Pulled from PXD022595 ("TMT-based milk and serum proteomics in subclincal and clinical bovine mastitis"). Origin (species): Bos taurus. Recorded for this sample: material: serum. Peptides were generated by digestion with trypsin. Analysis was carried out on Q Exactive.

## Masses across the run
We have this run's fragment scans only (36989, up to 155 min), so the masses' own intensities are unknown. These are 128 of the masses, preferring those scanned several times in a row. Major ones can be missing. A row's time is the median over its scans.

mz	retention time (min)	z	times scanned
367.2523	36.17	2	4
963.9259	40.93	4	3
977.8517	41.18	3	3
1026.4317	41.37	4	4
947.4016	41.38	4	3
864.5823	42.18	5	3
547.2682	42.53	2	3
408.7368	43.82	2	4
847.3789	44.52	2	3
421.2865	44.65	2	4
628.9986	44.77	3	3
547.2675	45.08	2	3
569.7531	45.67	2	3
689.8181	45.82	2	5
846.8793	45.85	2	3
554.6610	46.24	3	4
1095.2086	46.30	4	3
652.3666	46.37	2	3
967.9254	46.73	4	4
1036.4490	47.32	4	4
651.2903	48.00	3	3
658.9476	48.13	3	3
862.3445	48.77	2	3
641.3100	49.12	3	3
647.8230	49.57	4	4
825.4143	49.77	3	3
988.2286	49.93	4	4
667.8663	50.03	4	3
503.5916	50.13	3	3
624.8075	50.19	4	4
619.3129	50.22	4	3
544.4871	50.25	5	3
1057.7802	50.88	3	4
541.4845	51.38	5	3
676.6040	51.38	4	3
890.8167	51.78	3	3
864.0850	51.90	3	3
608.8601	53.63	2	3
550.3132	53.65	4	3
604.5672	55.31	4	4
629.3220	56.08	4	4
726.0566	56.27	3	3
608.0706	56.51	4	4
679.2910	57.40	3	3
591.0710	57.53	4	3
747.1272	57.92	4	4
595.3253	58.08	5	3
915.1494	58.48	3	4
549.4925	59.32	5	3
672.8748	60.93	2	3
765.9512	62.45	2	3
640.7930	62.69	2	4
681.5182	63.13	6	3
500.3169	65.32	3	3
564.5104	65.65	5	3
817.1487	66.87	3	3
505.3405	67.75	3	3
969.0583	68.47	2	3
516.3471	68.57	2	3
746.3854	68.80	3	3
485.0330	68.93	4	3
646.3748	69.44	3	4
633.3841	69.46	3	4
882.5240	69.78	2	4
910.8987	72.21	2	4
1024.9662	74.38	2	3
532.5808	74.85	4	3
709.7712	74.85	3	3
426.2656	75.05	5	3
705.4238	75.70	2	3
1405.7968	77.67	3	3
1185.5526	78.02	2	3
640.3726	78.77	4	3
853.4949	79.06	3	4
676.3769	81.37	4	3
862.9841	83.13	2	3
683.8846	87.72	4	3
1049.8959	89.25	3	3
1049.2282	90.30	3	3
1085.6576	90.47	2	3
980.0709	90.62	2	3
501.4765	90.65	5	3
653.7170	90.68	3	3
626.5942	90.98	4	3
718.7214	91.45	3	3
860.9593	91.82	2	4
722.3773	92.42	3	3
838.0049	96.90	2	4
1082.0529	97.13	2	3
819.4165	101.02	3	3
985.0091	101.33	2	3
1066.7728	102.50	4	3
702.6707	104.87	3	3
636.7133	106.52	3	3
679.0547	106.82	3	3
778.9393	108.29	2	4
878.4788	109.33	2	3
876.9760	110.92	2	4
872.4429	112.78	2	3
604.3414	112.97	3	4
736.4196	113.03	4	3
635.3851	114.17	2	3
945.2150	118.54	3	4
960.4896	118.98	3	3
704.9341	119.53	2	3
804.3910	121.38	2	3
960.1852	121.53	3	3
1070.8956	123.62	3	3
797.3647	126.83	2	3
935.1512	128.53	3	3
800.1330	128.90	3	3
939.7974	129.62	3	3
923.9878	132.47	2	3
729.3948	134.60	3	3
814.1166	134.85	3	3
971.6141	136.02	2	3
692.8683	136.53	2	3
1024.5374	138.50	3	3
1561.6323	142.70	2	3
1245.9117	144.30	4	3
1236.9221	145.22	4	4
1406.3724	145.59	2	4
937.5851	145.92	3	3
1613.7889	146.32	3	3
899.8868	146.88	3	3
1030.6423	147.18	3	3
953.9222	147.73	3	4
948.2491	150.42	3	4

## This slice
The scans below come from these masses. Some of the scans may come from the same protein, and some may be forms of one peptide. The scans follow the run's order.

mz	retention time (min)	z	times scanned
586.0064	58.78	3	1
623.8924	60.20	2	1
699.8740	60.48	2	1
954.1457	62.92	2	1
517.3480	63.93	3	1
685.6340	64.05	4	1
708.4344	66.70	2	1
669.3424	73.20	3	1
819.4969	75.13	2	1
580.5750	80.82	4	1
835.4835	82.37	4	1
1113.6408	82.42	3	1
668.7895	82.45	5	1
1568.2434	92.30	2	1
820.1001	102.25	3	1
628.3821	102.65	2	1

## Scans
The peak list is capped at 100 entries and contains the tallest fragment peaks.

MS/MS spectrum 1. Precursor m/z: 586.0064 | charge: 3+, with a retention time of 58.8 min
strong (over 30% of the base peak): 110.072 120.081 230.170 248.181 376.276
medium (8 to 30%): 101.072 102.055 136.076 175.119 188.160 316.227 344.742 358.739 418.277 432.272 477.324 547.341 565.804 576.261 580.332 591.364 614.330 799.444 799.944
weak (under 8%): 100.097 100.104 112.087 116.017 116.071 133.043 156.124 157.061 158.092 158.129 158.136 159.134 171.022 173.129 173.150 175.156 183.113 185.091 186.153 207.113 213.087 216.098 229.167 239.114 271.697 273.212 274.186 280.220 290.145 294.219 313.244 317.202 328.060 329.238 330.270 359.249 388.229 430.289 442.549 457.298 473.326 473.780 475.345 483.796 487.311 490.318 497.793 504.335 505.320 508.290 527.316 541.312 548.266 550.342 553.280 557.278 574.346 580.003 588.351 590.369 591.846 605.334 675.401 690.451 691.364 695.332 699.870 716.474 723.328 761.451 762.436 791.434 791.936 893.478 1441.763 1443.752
Interpreted peaks: 101.072 Imm-Q | 102.055 Imm-E | 120.081 Imm-F | 230.170 intact tag | 294.219 b1 2+ | 358.739 b2 2+ | 359.249 y1-NH3 | 376.276 y1 | 432.272 b3 2+ | 490.318 y2 | 497.793 b4 2+ | 541.312 b5 2+ | 547.341 y3 | 580.003 p-H2O 3+ | 580.332 p-NH3 3+ | 605.334 b6 2+ | 675.401 y4 | 716.474 b2 | 762.436 y5 | 893.478 y6
Ranked matches:
  [TMT6plex]-K[TMT6plex]EFMSQGNK[TMT6plex] | secure
Protein: Complement C1r subcomponent (C1R, A0A3Q1MGP1)

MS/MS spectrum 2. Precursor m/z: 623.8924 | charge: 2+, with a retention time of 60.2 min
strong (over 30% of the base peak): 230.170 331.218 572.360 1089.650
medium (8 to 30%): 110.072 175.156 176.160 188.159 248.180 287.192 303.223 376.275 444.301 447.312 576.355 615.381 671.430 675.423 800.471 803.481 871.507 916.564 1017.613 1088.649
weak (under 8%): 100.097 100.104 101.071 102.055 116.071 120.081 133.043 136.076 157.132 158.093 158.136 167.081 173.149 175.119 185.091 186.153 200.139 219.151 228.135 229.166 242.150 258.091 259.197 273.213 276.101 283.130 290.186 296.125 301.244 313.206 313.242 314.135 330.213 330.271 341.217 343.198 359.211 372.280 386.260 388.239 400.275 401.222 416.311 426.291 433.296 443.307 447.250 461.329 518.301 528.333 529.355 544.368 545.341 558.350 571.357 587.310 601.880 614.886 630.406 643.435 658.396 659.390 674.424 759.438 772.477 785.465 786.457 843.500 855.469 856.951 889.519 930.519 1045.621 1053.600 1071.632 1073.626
Interpreted peaks: 101.071 Imm-Q | 102.055 Imm-E | 200.139 int. QV-CO | 228.135 int. QV | 230.170 intact tag | 242.150 int. LQ | 303.223 a1 | 331.218 b1 | 341.217 int. LQV | 376.275 y1 | 416.311 a2 | 426.291 b2-H2O | 444.301 b2 | 447.312 y2 | 544.368 a3 | 558.350 y3-H2O | 572.360 b3 | 576.355 y3 | 614.886 p-H2O 2+ | 615.381 p-NH3 2+ | 643.435 a4 | 658.396 y4-NH3 | 671.430 b4 | 675.423 y4 | 772.477 a5 | 785.465 y5-H2O | 786.457 y5-NH3 | 800.471 b5 | 803.481 y5 | 871.507 b6 | 916.564 y6
Ranked matches:
  [TMT6plex]-TLQVEAK[TMT6plex] | secure
Protein: Pregnancy zone protein (LOC506828, F1MJK3)

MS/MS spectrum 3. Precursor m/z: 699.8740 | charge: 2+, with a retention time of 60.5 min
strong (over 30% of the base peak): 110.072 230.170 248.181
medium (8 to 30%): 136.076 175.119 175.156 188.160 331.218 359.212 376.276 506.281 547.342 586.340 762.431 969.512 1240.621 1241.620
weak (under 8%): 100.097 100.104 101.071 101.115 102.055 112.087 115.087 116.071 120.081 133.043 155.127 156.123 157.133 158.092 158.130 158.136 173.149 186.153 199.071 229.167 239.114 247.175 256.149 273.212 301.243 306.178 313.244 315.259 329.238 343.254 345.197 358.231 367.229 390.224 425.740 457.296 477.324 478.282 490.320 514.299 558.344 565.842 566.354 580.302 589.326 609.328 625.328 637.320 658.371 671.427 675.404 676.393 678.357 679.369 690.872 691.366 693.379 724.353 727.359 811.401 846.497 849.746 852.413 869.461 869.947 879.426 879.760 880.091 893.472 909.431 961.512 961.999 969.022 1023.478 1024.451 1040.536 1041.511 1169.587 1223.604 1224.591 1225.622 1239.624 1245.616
Compared with scan 1, this peptide measures about 357.26 Da lighter. Shared peaks include scan 1's y1, y2, y3, y4, y5 and y6. Shifted by that mass: scan 1's b2 to 359.212 (b1 here).
Interpreted peaks: 101.071 Imm-Q | 102.055 Imm-E | 120.081 Imm-F | 230.170 intact tag | 331.218 a1 | 359.212 b1 | 376.276 y1 | 478.282 a2 | 490.320 y2 | 506.281 b2 | 547.342 y3 | 609.328 a3 | 637.320 b3 | 658.371 y4-NH3 | 675.404 y4 | 690.872 p-H2O 2+ | 691.366 p-NH3 2+ | 724.353 b4 | 762.431 y5 | 852.413 b5 | 893.472 y6 | 909.431 b6 | 1023.478 b7 | 1040.536 y7
Ranked matches:
  [TMT6plex]-EFMSQGNK[TMT6plex] | secure
Protein: Complement C1r subcomponent (C1R, A0A3Q1MGP1)

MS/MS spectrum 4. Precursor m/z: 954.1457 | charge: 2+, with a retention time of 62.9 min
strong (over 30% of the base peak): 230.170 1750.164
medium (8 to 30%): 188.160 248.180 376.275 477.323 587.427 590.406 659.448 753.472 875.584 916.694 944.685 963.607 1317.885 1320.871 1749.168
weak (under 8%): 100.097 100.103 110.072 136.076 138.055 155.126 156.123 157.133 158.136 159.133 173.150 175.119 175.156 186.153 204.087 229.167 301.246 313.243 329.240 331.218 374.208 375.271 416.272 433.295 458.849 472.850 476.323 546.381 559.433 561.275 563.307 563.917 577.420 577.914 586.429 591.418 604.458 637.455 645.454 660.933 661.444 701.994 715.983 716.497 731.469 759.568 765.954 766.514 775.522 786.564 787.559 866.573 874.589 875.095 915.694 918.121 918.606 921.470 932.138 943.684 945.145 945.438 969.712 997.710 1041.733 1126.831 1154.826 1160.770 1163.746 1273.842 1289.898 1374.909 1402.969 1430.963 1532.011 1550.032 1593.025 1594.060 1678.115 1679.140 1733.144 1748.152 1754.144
Interpreted peaks: 136.076 Imm-Y | 230.170 intact tag | 374.208 int. PIY | 376.275 y1 | 477.323 y2 | 559.433 a1 | 577.914 b4 2+ | 587.427 b1 | 590.406 y3 | 659.448 b5 2+ | 660.933 y7 2+ | 715.983 b6 2+ | 731.469 int. K[TMT6plex]PIY | 753.472 y4 | 766.514 b7 2+ | 916.694 a2 | 944.685 b2 | 945.145 p-H2O 2+ | 963.607 y6 | 1041.733 b3 | 1126.831 a4 | 1154.826 b4 | 1289.898 a5 | 1317.885 b5 | 1320.871 y7 | 1402.969 a6 | 1430.963 b6 | 1532.011 b7
Ranked matches:
  [TMT6plex]-K[TMT6plex]K[TMT6plex]PIYITK[TMT6plex] | secure
Protein: Pregnancy zone protein (LOC506828, F1MJK3)

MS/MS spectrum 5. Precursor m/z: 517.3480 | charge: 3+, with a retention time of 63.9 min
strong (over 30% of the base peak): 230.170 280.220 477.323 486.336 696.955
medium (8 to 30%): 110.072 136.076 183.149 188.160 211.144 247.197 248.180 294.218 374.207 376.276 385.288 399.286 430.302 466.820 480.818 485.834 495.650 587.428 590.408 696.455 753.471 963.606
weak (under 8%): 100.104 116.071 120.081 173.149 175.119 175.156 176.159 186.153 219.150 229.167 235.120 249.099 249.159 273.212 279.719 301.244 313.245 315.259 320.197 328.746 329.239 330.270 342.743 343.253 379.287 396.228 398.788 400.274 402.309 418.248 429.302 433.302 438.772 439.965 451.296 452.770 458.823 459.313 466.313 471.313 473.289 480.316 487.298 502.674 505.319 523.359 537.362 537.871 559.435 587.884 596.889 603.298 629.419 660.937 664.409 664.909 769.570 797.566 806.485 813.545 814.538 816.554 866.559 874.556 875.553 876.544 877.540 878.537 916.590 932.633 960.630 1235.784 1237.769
Compared with scan 4, the neutral mass is about 357.25 Da lighter. Shared peaks include that scan's b1, y1, y2, y3, y4 and y6. Shifted by that mass, divided by the ion's charge: scan 4's b4 to 797.566 (b3 here), b4 2+ to 399.286 (b3 2+ here), b5 to 960.630 (b4 here), b5 2+ to 480.818 (b4 2+ here), b6 2+ to 537.362 (b5 2+ here).
Interpreted peaks: 136.076 Imm-Y | 230.170 intact tag | 294.218 b1 2+ | 342.743 b2 2+ | 374.207 int. PIY | 376.276 y1 | 399.286 b3 2+ | 459.313 y2-H2O | 477.323 y2 | 480.818 b4 2+ | 537.362 b5 2+ | 559.435 a1 | 587.428 b1 | 587.884 b6 2+ | 590.408 y3 | 753.471 y4 | 769.570 a3 | 797.566 b3 | 866.559 y5 | 932.633 a4 | 960.630 b4 | 963.606 y6
Ranked matches:
  [TMT6plex]-K[TMT6plex]PIYITK[TMT6plex] | secure
Protein: Pregnancy zone protein (LOC506828, F1MJK3)

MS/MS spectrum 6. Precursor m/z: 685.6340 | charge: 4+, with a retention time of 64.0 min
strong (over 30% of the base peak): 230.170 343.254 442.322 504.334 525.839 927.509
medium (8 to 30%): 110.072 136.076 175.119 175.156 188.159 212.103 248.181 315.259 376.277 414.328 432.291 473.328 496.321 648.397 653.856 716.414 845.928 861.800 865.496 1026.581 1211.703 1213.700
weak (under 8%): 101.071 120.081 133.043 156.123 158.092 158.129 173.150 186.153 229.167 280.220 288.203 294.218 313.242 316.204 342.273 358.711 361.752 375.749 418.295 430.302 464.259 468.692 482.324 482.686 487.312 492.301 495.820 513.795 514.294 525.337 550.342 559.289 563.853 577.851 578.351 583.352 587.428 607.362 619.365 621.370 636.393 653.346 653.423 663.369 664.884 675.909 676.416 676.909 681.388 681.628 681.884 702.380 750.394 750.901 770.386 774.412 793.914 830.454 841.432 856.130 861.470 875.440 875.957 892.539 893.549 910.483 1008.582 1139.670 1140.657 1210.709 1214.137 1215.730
Interpreted peaks: 101.071 Imm-Q | 133.043 Imm-C(cam) | 136.076 Imm-Y | 230.170 intact tag | 294.218 b1 2+ | 375.749 b2 2+ | 376.277 y1 | 432.291 b3 2+ | 473.328 y2 | 487.312 b4-H2O 2+ | 496.321 b4 2+ | 525.839 y5 2+ | 577.851 b5 2+ | 578.351 b5 2+ isotope | 587.428 b1 | 619.365 y3-NH3 | 621.370 b6 2+ | 636.393 y3 | 664.884 b7 2+ | 681.388 p-NH3 4+
Ranked matches:
  [TMT6plex]-K[TMT6plex]YLQYSSSC[Carbamidomethyl]NGK[TMT6plex]YPK[TMT6plex] | probable
Protein: Pregnancy zone protein (LOC506828, F1MJK3)

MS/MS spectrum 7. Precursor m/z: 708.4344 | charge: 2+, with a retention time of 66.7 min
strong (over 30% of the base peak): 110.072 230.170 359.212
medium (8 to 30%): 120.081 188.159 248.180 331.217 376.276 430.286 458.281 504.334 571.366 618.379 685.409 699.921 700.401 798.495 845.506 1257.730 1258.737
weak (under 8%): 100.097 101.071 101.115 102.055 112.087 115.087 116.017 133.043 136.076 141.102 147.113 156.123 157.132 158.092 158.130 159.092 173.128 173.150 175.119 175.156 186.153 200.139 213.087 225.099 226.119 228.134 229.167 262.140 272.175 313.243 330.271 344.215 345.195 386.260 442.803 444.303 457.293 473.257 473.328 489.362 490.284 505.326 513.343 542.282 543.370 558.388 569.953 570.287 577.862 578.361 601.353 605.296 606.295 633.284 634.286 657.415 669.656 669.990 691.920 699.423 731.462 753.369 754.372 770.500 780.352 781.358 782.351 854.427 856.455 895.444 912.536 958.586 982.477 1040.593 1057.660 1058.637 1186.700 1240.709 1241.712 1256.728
Interpreted peaks: 101.071 Imm-Q | 102.055 Imm-E | 230.170 intact tag | 331.217 a1 | 359.212 b1 | 376.276 y1 | 430.286 a2 | 458.281 b2 | 504.334 y2 | 543.370 a3 | 571.366 b3 | 601.353 y3-NH3 | 618.379 y3 | 657.415 a4 | 685.409 b4 | 699.423 p-H2O 2+ | 699.921 p-NH3 2+ | 731.462 y4 | 770.500 a5 | 798.495 b5 | 845.506 y5 | 912.536 b6 | 958.586 y6 | 1040.593 b7 | 1057.660 y7
Ranked matches:
  [TMT6plex]-EVLNINQK[TMT6plex] | secure
Protein: Complement C2 (C2, Q3SYW2)

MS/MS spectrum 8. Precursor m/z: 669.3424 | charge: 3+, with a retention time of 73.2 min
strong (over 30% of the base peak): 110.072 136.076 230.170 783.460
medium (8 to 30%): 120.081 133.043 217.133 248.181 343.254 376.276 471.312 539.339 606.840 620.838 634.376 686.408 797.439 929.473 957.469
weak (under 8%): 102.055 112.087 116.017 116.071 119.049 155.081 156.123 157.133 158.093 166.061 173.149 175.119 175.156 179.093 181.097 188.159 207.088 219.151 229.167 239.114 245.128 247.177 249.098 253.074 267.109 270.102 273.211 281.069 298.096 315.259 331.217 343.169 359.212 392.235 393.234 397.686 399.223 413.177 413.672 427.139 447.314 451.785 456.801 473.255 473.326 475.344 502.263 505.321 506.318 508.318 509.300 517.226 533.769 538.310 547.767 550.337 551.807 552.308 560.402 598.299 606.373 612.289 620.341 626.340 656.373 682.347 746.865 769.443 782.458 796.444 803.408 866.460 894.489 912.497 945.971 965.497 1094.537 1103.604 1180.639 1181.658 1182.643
Interpreted peaks: 102.055 Imm-E | 110.072 Imm-H | 120.081 Imm-F | 133.043 Imm-C(cam) | 136.076 Imm-Y | 217.133 int. PF-CO | 230.170 intact tag | 239.114 int. HE-CO | 245.128 int. PF | 249.098 int. HE-H2O | 267.109 int. HE | 270.102 int. C[Carbamidomethyl]H-CO | 298.096 int. C[Carbamidomethyl]H | 315.259 a1 | 343.254 b1 | 376.276 y1 | 392.235 y4 2+ | 427.139 int. C[Carbamidomethyl]HE | 471.312 b2 | 539.339 y2 | 547.767 b6 2+ | 612.289 b7 2+ | 634.376 b3 | 686.408 y3 | 769.443 a4 | 783.460 y4 | 797.439 b4 | 894.489 y5-H2O | 912.497 y5 | 929.473 a5 | 957.469 b5 | 1094.537 b6
Ranked matches:
  [TMT6plex]-IQYYC[Carbamidomethyl]HEPFYK[TMT6plex] | probable
Protein: Complement C1r subcomponent (C1R, A0A3Q1MGP1)

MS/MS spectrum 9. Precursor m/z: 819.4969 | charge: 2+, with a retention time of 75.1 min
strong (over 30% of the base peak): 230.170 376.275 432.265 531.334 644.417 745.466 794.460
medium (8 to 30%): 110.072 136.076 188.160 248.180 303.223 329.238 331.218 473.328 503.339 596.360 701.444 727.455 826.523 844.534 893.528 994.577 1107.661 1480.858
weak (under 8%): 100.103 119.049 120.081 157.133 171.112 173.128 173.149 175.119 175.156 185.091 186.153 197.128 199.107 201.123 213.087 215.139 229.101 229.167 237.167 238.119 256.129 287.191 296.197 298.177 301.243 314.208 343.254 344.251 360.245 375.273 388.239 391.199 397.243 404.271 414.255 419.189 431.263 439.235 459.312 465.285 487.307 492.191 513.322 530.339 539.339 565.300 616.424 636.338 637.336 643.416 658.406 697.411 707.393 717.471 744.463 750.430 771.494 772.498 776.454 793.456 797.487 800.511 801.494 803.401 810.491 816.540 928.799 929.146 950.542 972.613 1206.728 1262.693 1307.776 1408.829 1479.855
Interpreted peaks: 136.076 Imm-Y | 171.112 int. PT-CO | 173.128 int. TV-CO | 197.128 int. VP | 199.107 int. PT | 201.123 int. TV | 215.139 int. IT | 230.170 intact tag | 238.119 int. PTG-H2O | 256.129 int. PTG | 296.197 int. TVI-H2O | 298.177 int. TVP | 303.223 a1 | 314.208 int. TVI | 331.218 b1 | 376.275 y1 | 404.271 a2 | 414.255 b2-H2O | 419.189 int. PTGY | 432.265 b2 | 503.339 a3 | 513.322 b3-H2O | 531.334 b3 | 539.339 y2 | 596.360 y3 | 616.424 a4 | 644.417 b4 | 697.411 y4 | 717.471 a5 | 727.455 b5-H2O | 745.466 b5 | 776.454 y5-H2O | 794.460 y5 | 810.491 p-H2O 2+ | 816.540 a6 | 826.523 b6-H2O | 844.534 b6 | 893.528 y6 | 994.577 y7 | 1107.661 y8 | 1206.728 y9 | 1307.776 y10
Ranked matches:
  [TMT6plex]-TTVITVPTGYK[TMT6plex] | secure
Protein: Complement C1r subcomponent (C1R, A0A3Q1MGP1)

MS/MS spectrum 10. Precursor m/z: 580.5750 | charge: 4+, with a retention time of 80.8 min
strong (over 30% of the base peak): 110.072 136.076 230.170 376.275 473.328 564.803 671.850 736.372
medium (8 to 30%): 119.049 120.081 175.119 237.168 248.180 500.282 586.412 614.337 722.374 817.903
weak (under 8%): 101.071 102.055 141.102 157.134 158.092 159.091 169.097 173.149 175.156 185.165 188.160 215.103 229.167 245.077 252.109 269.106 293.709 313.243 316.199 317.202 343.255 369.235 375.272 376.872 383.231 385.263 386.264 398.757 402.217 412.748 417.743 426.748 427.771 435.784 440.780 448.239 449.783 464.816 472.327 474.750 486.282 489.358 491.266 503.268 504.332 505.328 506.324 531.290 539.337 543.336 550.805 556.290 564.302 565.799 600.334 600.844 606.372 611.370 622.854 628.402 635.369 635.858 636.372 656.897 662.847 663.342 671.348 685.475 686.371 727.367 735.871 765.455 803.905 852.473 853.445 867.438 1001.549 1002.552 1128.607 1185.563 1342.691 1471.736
Interpreted peaks: 102.055 Imm-E | 110.072 Imm-H | 120.081 Imm-F | 136.076 Imm-Y | 215.103 int. VD | 230.170 intact tag | 237.168 y2 2+ | 245.077 int. DE | 293.709 y3 2+ | 376.275 y1 | 376.872 b7 3+ | 383.231 b4 2+ | 417.743 b5-H2O 2+ | 426.748 b5 2+ | 448.239 b9 3+ | 473.328 y2 | 500.282 b6 2+ | 556.290 b7-NH3 2+ | 564.803 b7 2+ | 586.412 y3 | 611.370 b3-NH3 | 614.337 b8 2+ | 628.402 b3 | 662.847 b9-H2O 2+ | 663.342 b9-NH3 2+ | 671.850 b9 2+ | 685.475 y4 | 727.367 b10-H2O 2+ | 736.372 b10 2+ | 765.455 b4 | 817.903 b11 2+ | 867.438 b12 2+ | 1128.607 b7 | 1342.691 b9 | 1471.736 b10
Ranked matches:
  [TMT6plex]-RIEHSFEVDEYVLPK[TMT6plex] | secure
Protein: Pregnancy zone protein (LOC506828, F1MJK3)

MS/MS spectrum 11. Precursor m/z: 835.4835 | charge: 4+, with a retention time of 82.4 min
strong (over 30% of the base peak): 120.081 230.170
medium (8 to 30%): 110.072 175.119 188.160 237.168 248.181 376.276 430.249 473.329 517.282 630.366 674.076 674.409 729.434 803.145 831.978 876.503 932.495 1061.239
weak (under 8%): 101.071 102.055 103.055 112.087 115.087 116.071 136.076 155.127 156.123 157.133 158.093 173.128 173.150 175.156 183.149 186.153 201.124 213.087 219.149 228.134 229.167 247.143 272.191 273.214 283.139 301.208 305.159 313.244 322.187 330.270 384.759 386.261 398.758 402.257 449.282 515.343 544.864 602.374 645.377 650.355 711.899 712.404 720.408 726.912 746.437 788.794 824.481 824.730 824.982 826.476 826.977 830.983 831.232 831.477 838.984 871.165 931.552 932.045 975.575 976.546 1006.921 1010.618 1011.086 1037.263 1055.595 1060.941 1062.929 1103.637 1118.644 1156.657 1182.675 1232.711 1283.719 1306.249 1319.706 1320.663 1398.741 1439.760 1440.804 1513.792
Interpreted peaks: 101.071 Imm-Q | 102.055 Imm-E | 112.087 Imm-R-NH3 | 120.081 Imm-F | 136.076 Imm-Y | 158.093 y1-NH3 | 173.128 int. SL-CO | 175.119 y1 | 201.124 int. SL | 219.149 int. VF-CO | 228.134 int. VQ | 230.170 intact tag | 247.143 int. VF | 273.214 a1 | 283.139 int. PGQ | 301.208 b1 | 305.159 y2-NH3 | 322.187 y2 | 402.257 a2 | 430.249 b2 | 517.282 b3 | 602.374 a4 | 630.366 b4 | 645.377 y9 2+ | 674.076 y13 3+ | 674.409 y13 3+ isotope | 726.912 y10 2+ | 729.434 b5 | 788.794 y16 3+ | 803.145 b15 3+ | 830.983 p-H2O 4+ | 831.232 p-NH3 4+ | 831.477 p-NH3 4+ isotope | 831.978 y12 2+ | 838.984 b11 2+ | 876.503 b6 | 932.495 y8 | 975.575 b7 | 1010.618 y13 2+ | 1055.595 b22 3+ | 1103.637 b8 | 1118.644 y15 2+ | 1182.675 y16 2+ | 1319.706 b10
Ranked matches:
  [TMT6plex]-AESLVFVQTDK[TMT6plex]PIYK[TMT6plex]PGQTVQFR | secure
Protein: Pregnancy zone protein (LOC506828, F1MJK3)

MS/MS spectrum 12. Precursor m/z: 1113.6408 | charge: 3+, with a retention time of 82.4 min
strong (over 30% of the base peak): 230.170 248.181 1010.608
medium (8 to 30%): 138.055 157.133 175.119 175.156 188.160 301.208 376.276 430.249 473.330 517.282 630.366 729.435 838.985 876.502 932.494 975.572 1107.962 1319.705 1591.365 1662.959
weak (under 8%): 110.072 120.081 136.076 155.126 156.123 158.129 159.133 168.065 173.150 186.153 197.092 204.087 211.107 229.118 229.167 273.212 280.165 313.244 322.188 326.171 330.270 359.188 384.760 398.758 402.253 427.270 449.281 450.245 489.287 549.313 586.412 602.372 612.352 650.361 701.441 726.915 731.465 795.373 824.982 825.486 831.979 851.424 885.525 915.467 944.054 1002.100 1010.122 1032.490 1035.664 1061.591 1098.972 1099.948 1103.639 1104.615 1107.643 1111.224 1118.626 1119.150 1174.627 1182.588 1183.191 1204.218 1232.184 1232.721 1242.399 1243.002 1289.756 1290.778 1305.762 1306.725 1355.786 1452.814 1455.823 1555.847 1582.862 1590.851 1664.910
The same neutral mass as scan 11, at another charge and at about the same time. The peaks in common include that scan's b10, b11 2+, y1, y2, y8, y10 2+, y12 2+ and y13 2+.
Interpreted peaks: 120.081 Imm-F | 136.076 Imm-Y | 175.119 y1 | 230.170 intact tag | 273.212 a1 | 301.208 b1 | 322.188 y2 | 402.253 a2 | 430.249 b2 | 450.245 y3 | 489.287 a3 | 517.282 b3 | 549.313 y4 | 602.372 a4 | 612.352 b4-H2O | 630.366 b4 | 650.361 y5 | 701.441 a5 | 726.915 y10 2+ | 729.435 b5 | 731.465 int. K[TMT6plex]PIY | 831.979 y12 2+ | 838.985 b11 2+ | 876.502 b6 | 915.467 y8-NH3 | 932.494 y8 | 944.054 b13 2+ | 975.572 b7 | 1002.100 y13-NH3 2+ | 1010.608 y13 2+ | 1103.639 b8 | 1107.643 p-H2O 3+ | 1107.962 p-NH3 3+ | 1204.218 b15 2+ | 1289.756 y9 | 1319.705 b10 | 1452.814 y10 | 1662.959 y12
Ranked matches:
  [TMT6plex]-AESLVFVQTDK[TMT6plex]PIYK[TMT6plex]PGQTVQFR | secure
Protein: Pregnancy zone protein (LOC506828, F1MJK3)

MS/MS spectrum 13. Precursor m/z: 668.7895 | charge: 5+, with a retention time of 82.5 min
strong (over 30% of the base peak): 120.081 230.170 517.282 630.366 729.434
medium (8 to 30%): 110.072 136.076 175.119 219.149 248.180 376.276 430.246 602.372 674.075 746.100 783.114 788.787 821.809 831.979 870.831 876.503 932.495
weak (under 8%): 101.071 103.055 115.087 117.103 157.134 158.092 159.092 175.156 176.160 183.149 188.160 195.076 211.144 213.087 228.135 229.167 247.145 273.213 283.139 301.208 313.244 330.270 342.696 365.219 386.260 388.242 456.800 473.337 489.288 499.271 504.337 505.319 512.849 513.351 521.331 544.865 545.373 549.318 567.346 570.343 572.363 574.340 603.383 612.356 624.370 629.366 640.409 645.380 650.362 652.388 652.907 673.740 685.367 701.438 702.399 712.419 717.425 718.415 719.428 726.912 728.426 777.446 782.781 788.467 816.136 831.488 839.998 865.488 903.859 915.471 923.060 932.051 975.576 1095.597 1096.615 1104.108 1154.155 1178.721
Interpreted peaks: 101.071 Imm-Q | 120.081 Imm-F | 136.076 Imm-Y | 158.092 y1-NH3 | 175.119 y1 | 183.149 int. PI-CO | 211.144 int. PI | 219.149 int. VF-CO | 228.135 int. VQ | 230.170 intact tag | 247.145 int. VF | 273.213 a1 | 283.139 int. PGQ | 301.208 b1 | 430.246 b2 | 489.288 a3 | 499.271 b3-H2O | 517.282 b3 | 521.331 int. YK[TMT6plex] | 549.318 y4 | 570.343 int. DK[TMT6plex]P | 574.340 int. TDK[TMT6plex] | 602.372 a4 | 612.356 b4-H2O | 630.366 b4 | 645.380 y9 2+ | 650.362 y5 | 674.075 y13 3+ | 701.438 a5 | 702.399 int. QTDK[TMT6plex] | 712.419 y14 3+ | 726.912 y10 2+ | 729.434 b5 | 746.100 y15 3+ | 788.787 y16 3+ | 821.809 y17 3+ | 831.979 y12 2+ | 870.831 y18 3+ | 876.503 b6 | 903.859 y19 3+ | 915.471 y8-NH3 | 932.495 y8 | 975.576 b7
Ranked matches:
  [TMT6plex]-AESLVFVQTDK[TMT6plex]PIYK[TMT6plex]PGQTVQFR selected as M+1 | secure
Protein: Pregnancy zone protein (LOC506828, F1MJK3)

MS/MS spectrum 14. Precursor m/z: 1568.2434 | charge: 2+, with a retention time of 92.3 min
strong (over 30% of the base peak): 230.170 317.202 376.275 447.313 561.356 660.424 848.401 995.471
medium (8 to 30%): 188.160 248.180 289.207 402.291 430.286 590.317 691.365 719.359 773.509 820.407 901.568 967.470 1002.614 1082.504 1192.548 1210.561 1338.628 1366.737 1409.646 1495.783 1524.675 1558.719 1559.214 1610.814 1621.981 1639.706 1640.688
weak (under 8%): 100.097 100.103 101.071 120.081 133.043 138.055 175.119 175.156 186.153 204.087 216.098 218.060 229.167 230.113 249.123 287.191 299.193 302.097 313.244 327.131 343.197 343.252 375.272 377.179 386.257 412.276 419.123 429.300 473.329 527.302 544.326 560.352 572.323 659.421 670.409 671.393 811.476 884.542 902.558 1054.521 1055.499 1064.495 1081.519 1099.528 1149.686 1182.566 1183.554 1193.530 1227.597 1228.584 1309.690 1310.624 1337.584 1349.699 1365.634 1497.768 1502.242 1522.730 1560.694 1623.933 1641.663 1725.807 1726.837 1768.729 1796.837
Interpreted peaks: 101.071 Imm-Q | 120.081 Imm-F | 133.043 Imm-C(cam) | 216.098 int. SQ | 218.060 int. GC[Carbamidomethyl] | 230.113 int. TQ | 230.170 intact tag | 249.123 int. FT | 289.207 a1 | 302.097 int. ADD | 317.202 b1 | 343.197 int. TQL | 376.275 y1 | 377.179 int. FTQ | 402.291 a2 | 412.276 b2-H2O | 419.123 int. C[Carbamidomethyl]EE | 429.300 y2-H2O | 430.286 b2 | 447.313 y2 | 544.326 y3-NH3 | 561.356 y3 | 590.317 b3 | 660.424 y4 | 691.365 a4 | 719.359 b4 | 773.509 y5 | 820.407 a5 | 848.401 b5 | 884.542 y6-NH3 | 901.568 y6 | 967.470 a6 | 995.471 b6 | 1002.614 y7 | 1064.495 b7-H2O | 1082.504 b7 | 1149.686 y8 | 1182.566 a8 | 1192.548 b8-H2O | 1193.530 b8-NH3 | 1210.561 b8 | 1310.624 a9 | 1338.628 b9 | 1349.699 y10-NH3 | 1366.737 y10 | 1409.646 b10 | 1495.783 y11 | 1524.675 b11 | 1610.814 y12 | 1639.706 b12
Ranked matches:
  [TMT6plex]-SIC[Carbamidomethyl]EEFSQQADDEGC[Carbamidomethyl]FTQLVNAK[TMT6plex] selected as M+1 | secure
Protein: Pregnancy zone protein (LOC506828, F1MJK3)

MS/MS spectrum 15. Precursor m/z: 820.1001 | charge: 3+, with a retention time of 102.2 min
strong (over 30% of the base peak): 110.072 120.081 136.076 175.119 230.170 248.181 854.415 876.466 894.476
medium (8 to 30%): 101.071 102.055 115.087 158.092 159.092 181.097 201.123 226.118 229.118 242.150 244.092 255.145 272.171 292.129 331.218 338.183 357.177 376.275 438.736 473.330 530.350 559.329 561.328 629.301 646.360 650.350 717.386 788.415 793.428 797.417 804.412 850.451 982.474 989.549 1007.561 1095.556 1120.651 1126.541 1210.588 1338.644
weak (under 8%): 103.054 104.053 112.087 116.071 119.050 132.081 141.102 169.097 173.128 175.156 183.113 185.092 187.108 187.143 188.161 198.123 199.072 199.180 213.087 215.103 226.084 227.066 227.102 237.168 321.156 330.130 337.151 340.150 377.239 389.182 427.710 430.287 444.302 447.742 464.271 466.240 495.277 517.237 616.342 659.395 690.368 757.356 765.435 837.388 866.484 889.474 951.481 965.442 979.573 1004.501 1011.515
Interpreted peaks: 101.071 Imm-Q | 112.087 Imm-R-NH3 | 120.081 Imm-F | 136.076 Imm-Y | 158.092 y1-NH3 | 175.119 y1 | 198.123 int. QP-CO | 201.123 int. LD-CO | 226.118 int. QP | 229.118 int. LD | 230.170 intact tag | 242.150 int. IQ | 244.092 int. QD | 292.129 int. QY | 321.156 y2-NH3 | 331.218 b1 | 338.183 y2 | 357.177 int. IQD | 389.182 int. PQY | 427.710 y6 2+ | 444.302 b2 | 466.240 y3 | 517.237 int. QPQY | 559.329 b3 | 629.301 y4 | 646.360 b4 | 757.356 y5 | 765.435 a5 | 793.428 b5 | 837.388 y6-NH3 | 854.415 y6 | 866.484 a6 | 876.466 b6-H2O | 894.476 b6 | 965.442 y7-NH3 | 982.474 y7 | 989.549 b7-H2O | 1007.561 b7 | 1095.556 y8 | 1120.651 b8 | 1210.588 y9 | 1338.644 y10
Ranked matches:
  [TMT6plex]-TLDSFTIIQDLQPQYQYR | secure
Protein: Complement C1r subcomponent (C1R, A0A3Q1MGP1)

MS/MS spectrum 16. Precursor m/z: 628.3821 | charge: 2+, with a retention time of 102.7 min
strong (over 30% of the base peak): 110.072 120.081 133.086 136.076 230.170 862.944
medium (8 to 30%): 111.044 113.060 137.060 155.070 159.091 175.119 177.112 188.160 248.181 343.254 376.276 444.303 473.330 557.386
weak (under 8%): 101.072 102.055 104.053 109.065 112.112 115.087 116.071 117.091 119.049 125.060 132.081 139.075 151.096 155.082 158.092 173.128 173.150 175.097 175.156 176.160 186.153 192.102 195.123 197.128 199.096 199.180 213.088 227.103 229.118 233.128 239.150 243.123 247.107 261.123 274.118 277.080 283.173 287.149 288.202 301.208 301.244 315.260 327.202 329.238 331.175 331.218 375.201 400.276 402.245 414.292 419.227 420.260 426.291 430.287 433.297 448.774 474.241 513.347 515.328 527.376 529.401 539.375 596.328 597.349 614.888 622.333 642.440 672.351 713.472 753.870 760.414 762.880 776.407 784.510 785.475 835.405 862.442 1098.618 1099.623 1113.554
Interpreted peaks: none
Ranked matches: unassigned

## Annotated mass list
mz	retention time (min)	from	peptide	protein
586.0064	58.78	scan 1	[TMT6plex]-K[TMT6plex]EFMSQGNK[TMT6plex]	C1R
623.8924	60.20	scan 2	[TMT6plex]-TLQVEAK[TMT6plex]	Pregnancy zone protein (F1MJK3)
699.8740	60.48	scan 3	[TMT6plex]-EFMSQGNK[TMT6plex]	C1R
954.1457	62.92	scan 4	[TMT6plex]-K[TMT6plex]K[TMT6plex]PIYITK[TMT6plex]	Pregnancy zone protein (F1MJK3)
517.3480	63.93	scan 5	[TMT6plex]-K[TMT6plex]PIYITK[TMT6plex]	Pregnancy zone protein (F1MJK3)
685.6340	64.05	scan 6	[TMT6plex]-K[TMT6plex]YLQYSSSC[Carbamidomethyl]NGK[TMT6plex]YPK[TMT6plex]	Pregnancy zone protein (F1MJK3)
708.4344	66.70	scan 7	[TMT6plex]-EVLNINQK[TMT6plex]	C2
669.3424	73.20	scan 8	[TMT6plex]-IQYYC[Carbamidomethyl]HEPFYK[TMT6plex]	C1R
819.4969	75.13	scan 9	[TMT6plex]-TTVITVPTGYK[TMT6plex]	C1R
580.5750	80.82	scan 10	[TMT6plex]-RIEHSFEVDEYVLPK[TMT6plex]	Pregnancy zone protein (F1MJK3)
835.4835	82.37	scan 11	[TMT6plex]-AESLVFVQTDK[TMT6plex]PIYK[TMT6plex]PGQTVQFR	Pregnancy zone protein (F1MJK3)
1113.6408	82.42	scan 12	[TMT6plex]-AESLVFVQTDK[TMT6plex]PIYK[TMT6plex]PGQTVQFR	Pregnancy zone protein (F1MJK3)
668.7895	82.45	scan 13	[TMT6plex]-AESLVFVQTDK[TMT6plex]PIYK[TMT6plex]PGQTVQFR selected as M+1	Pregnancy zone protein (F1MJK3)
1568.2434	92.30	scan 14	[TMT6plex]-SIC[Carbamidomethyl]EEFSQQADDEGC[Carbamidomethyl]FTQLVNAK[TMT6plex] selected as M+1	Pregnancy zone protein (F1MJK3)
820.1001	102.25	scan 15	[TMT6plex]-TLDSFTIIQDLQPQYQYR	C1R
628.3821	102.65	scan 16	unknown	-

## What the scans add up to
- Scans 1, 3, 8, 9 and 15: 5 peptides of Complement C1r subcomponent (C1R, A0A3Q1MGP1). These scans cover residues 59-69, 117-125, 328-345 and 416-426 of its 719 residues.
- Scans 2, 4, 5, 6, 10, 11, 12, 13 and 14: 7 peptides of Pregnancy zone protein (LOC506828, F1MJK3). These scans cover residues 112-142, 209-223, 266-303 and 315-321 of its 1491 residues.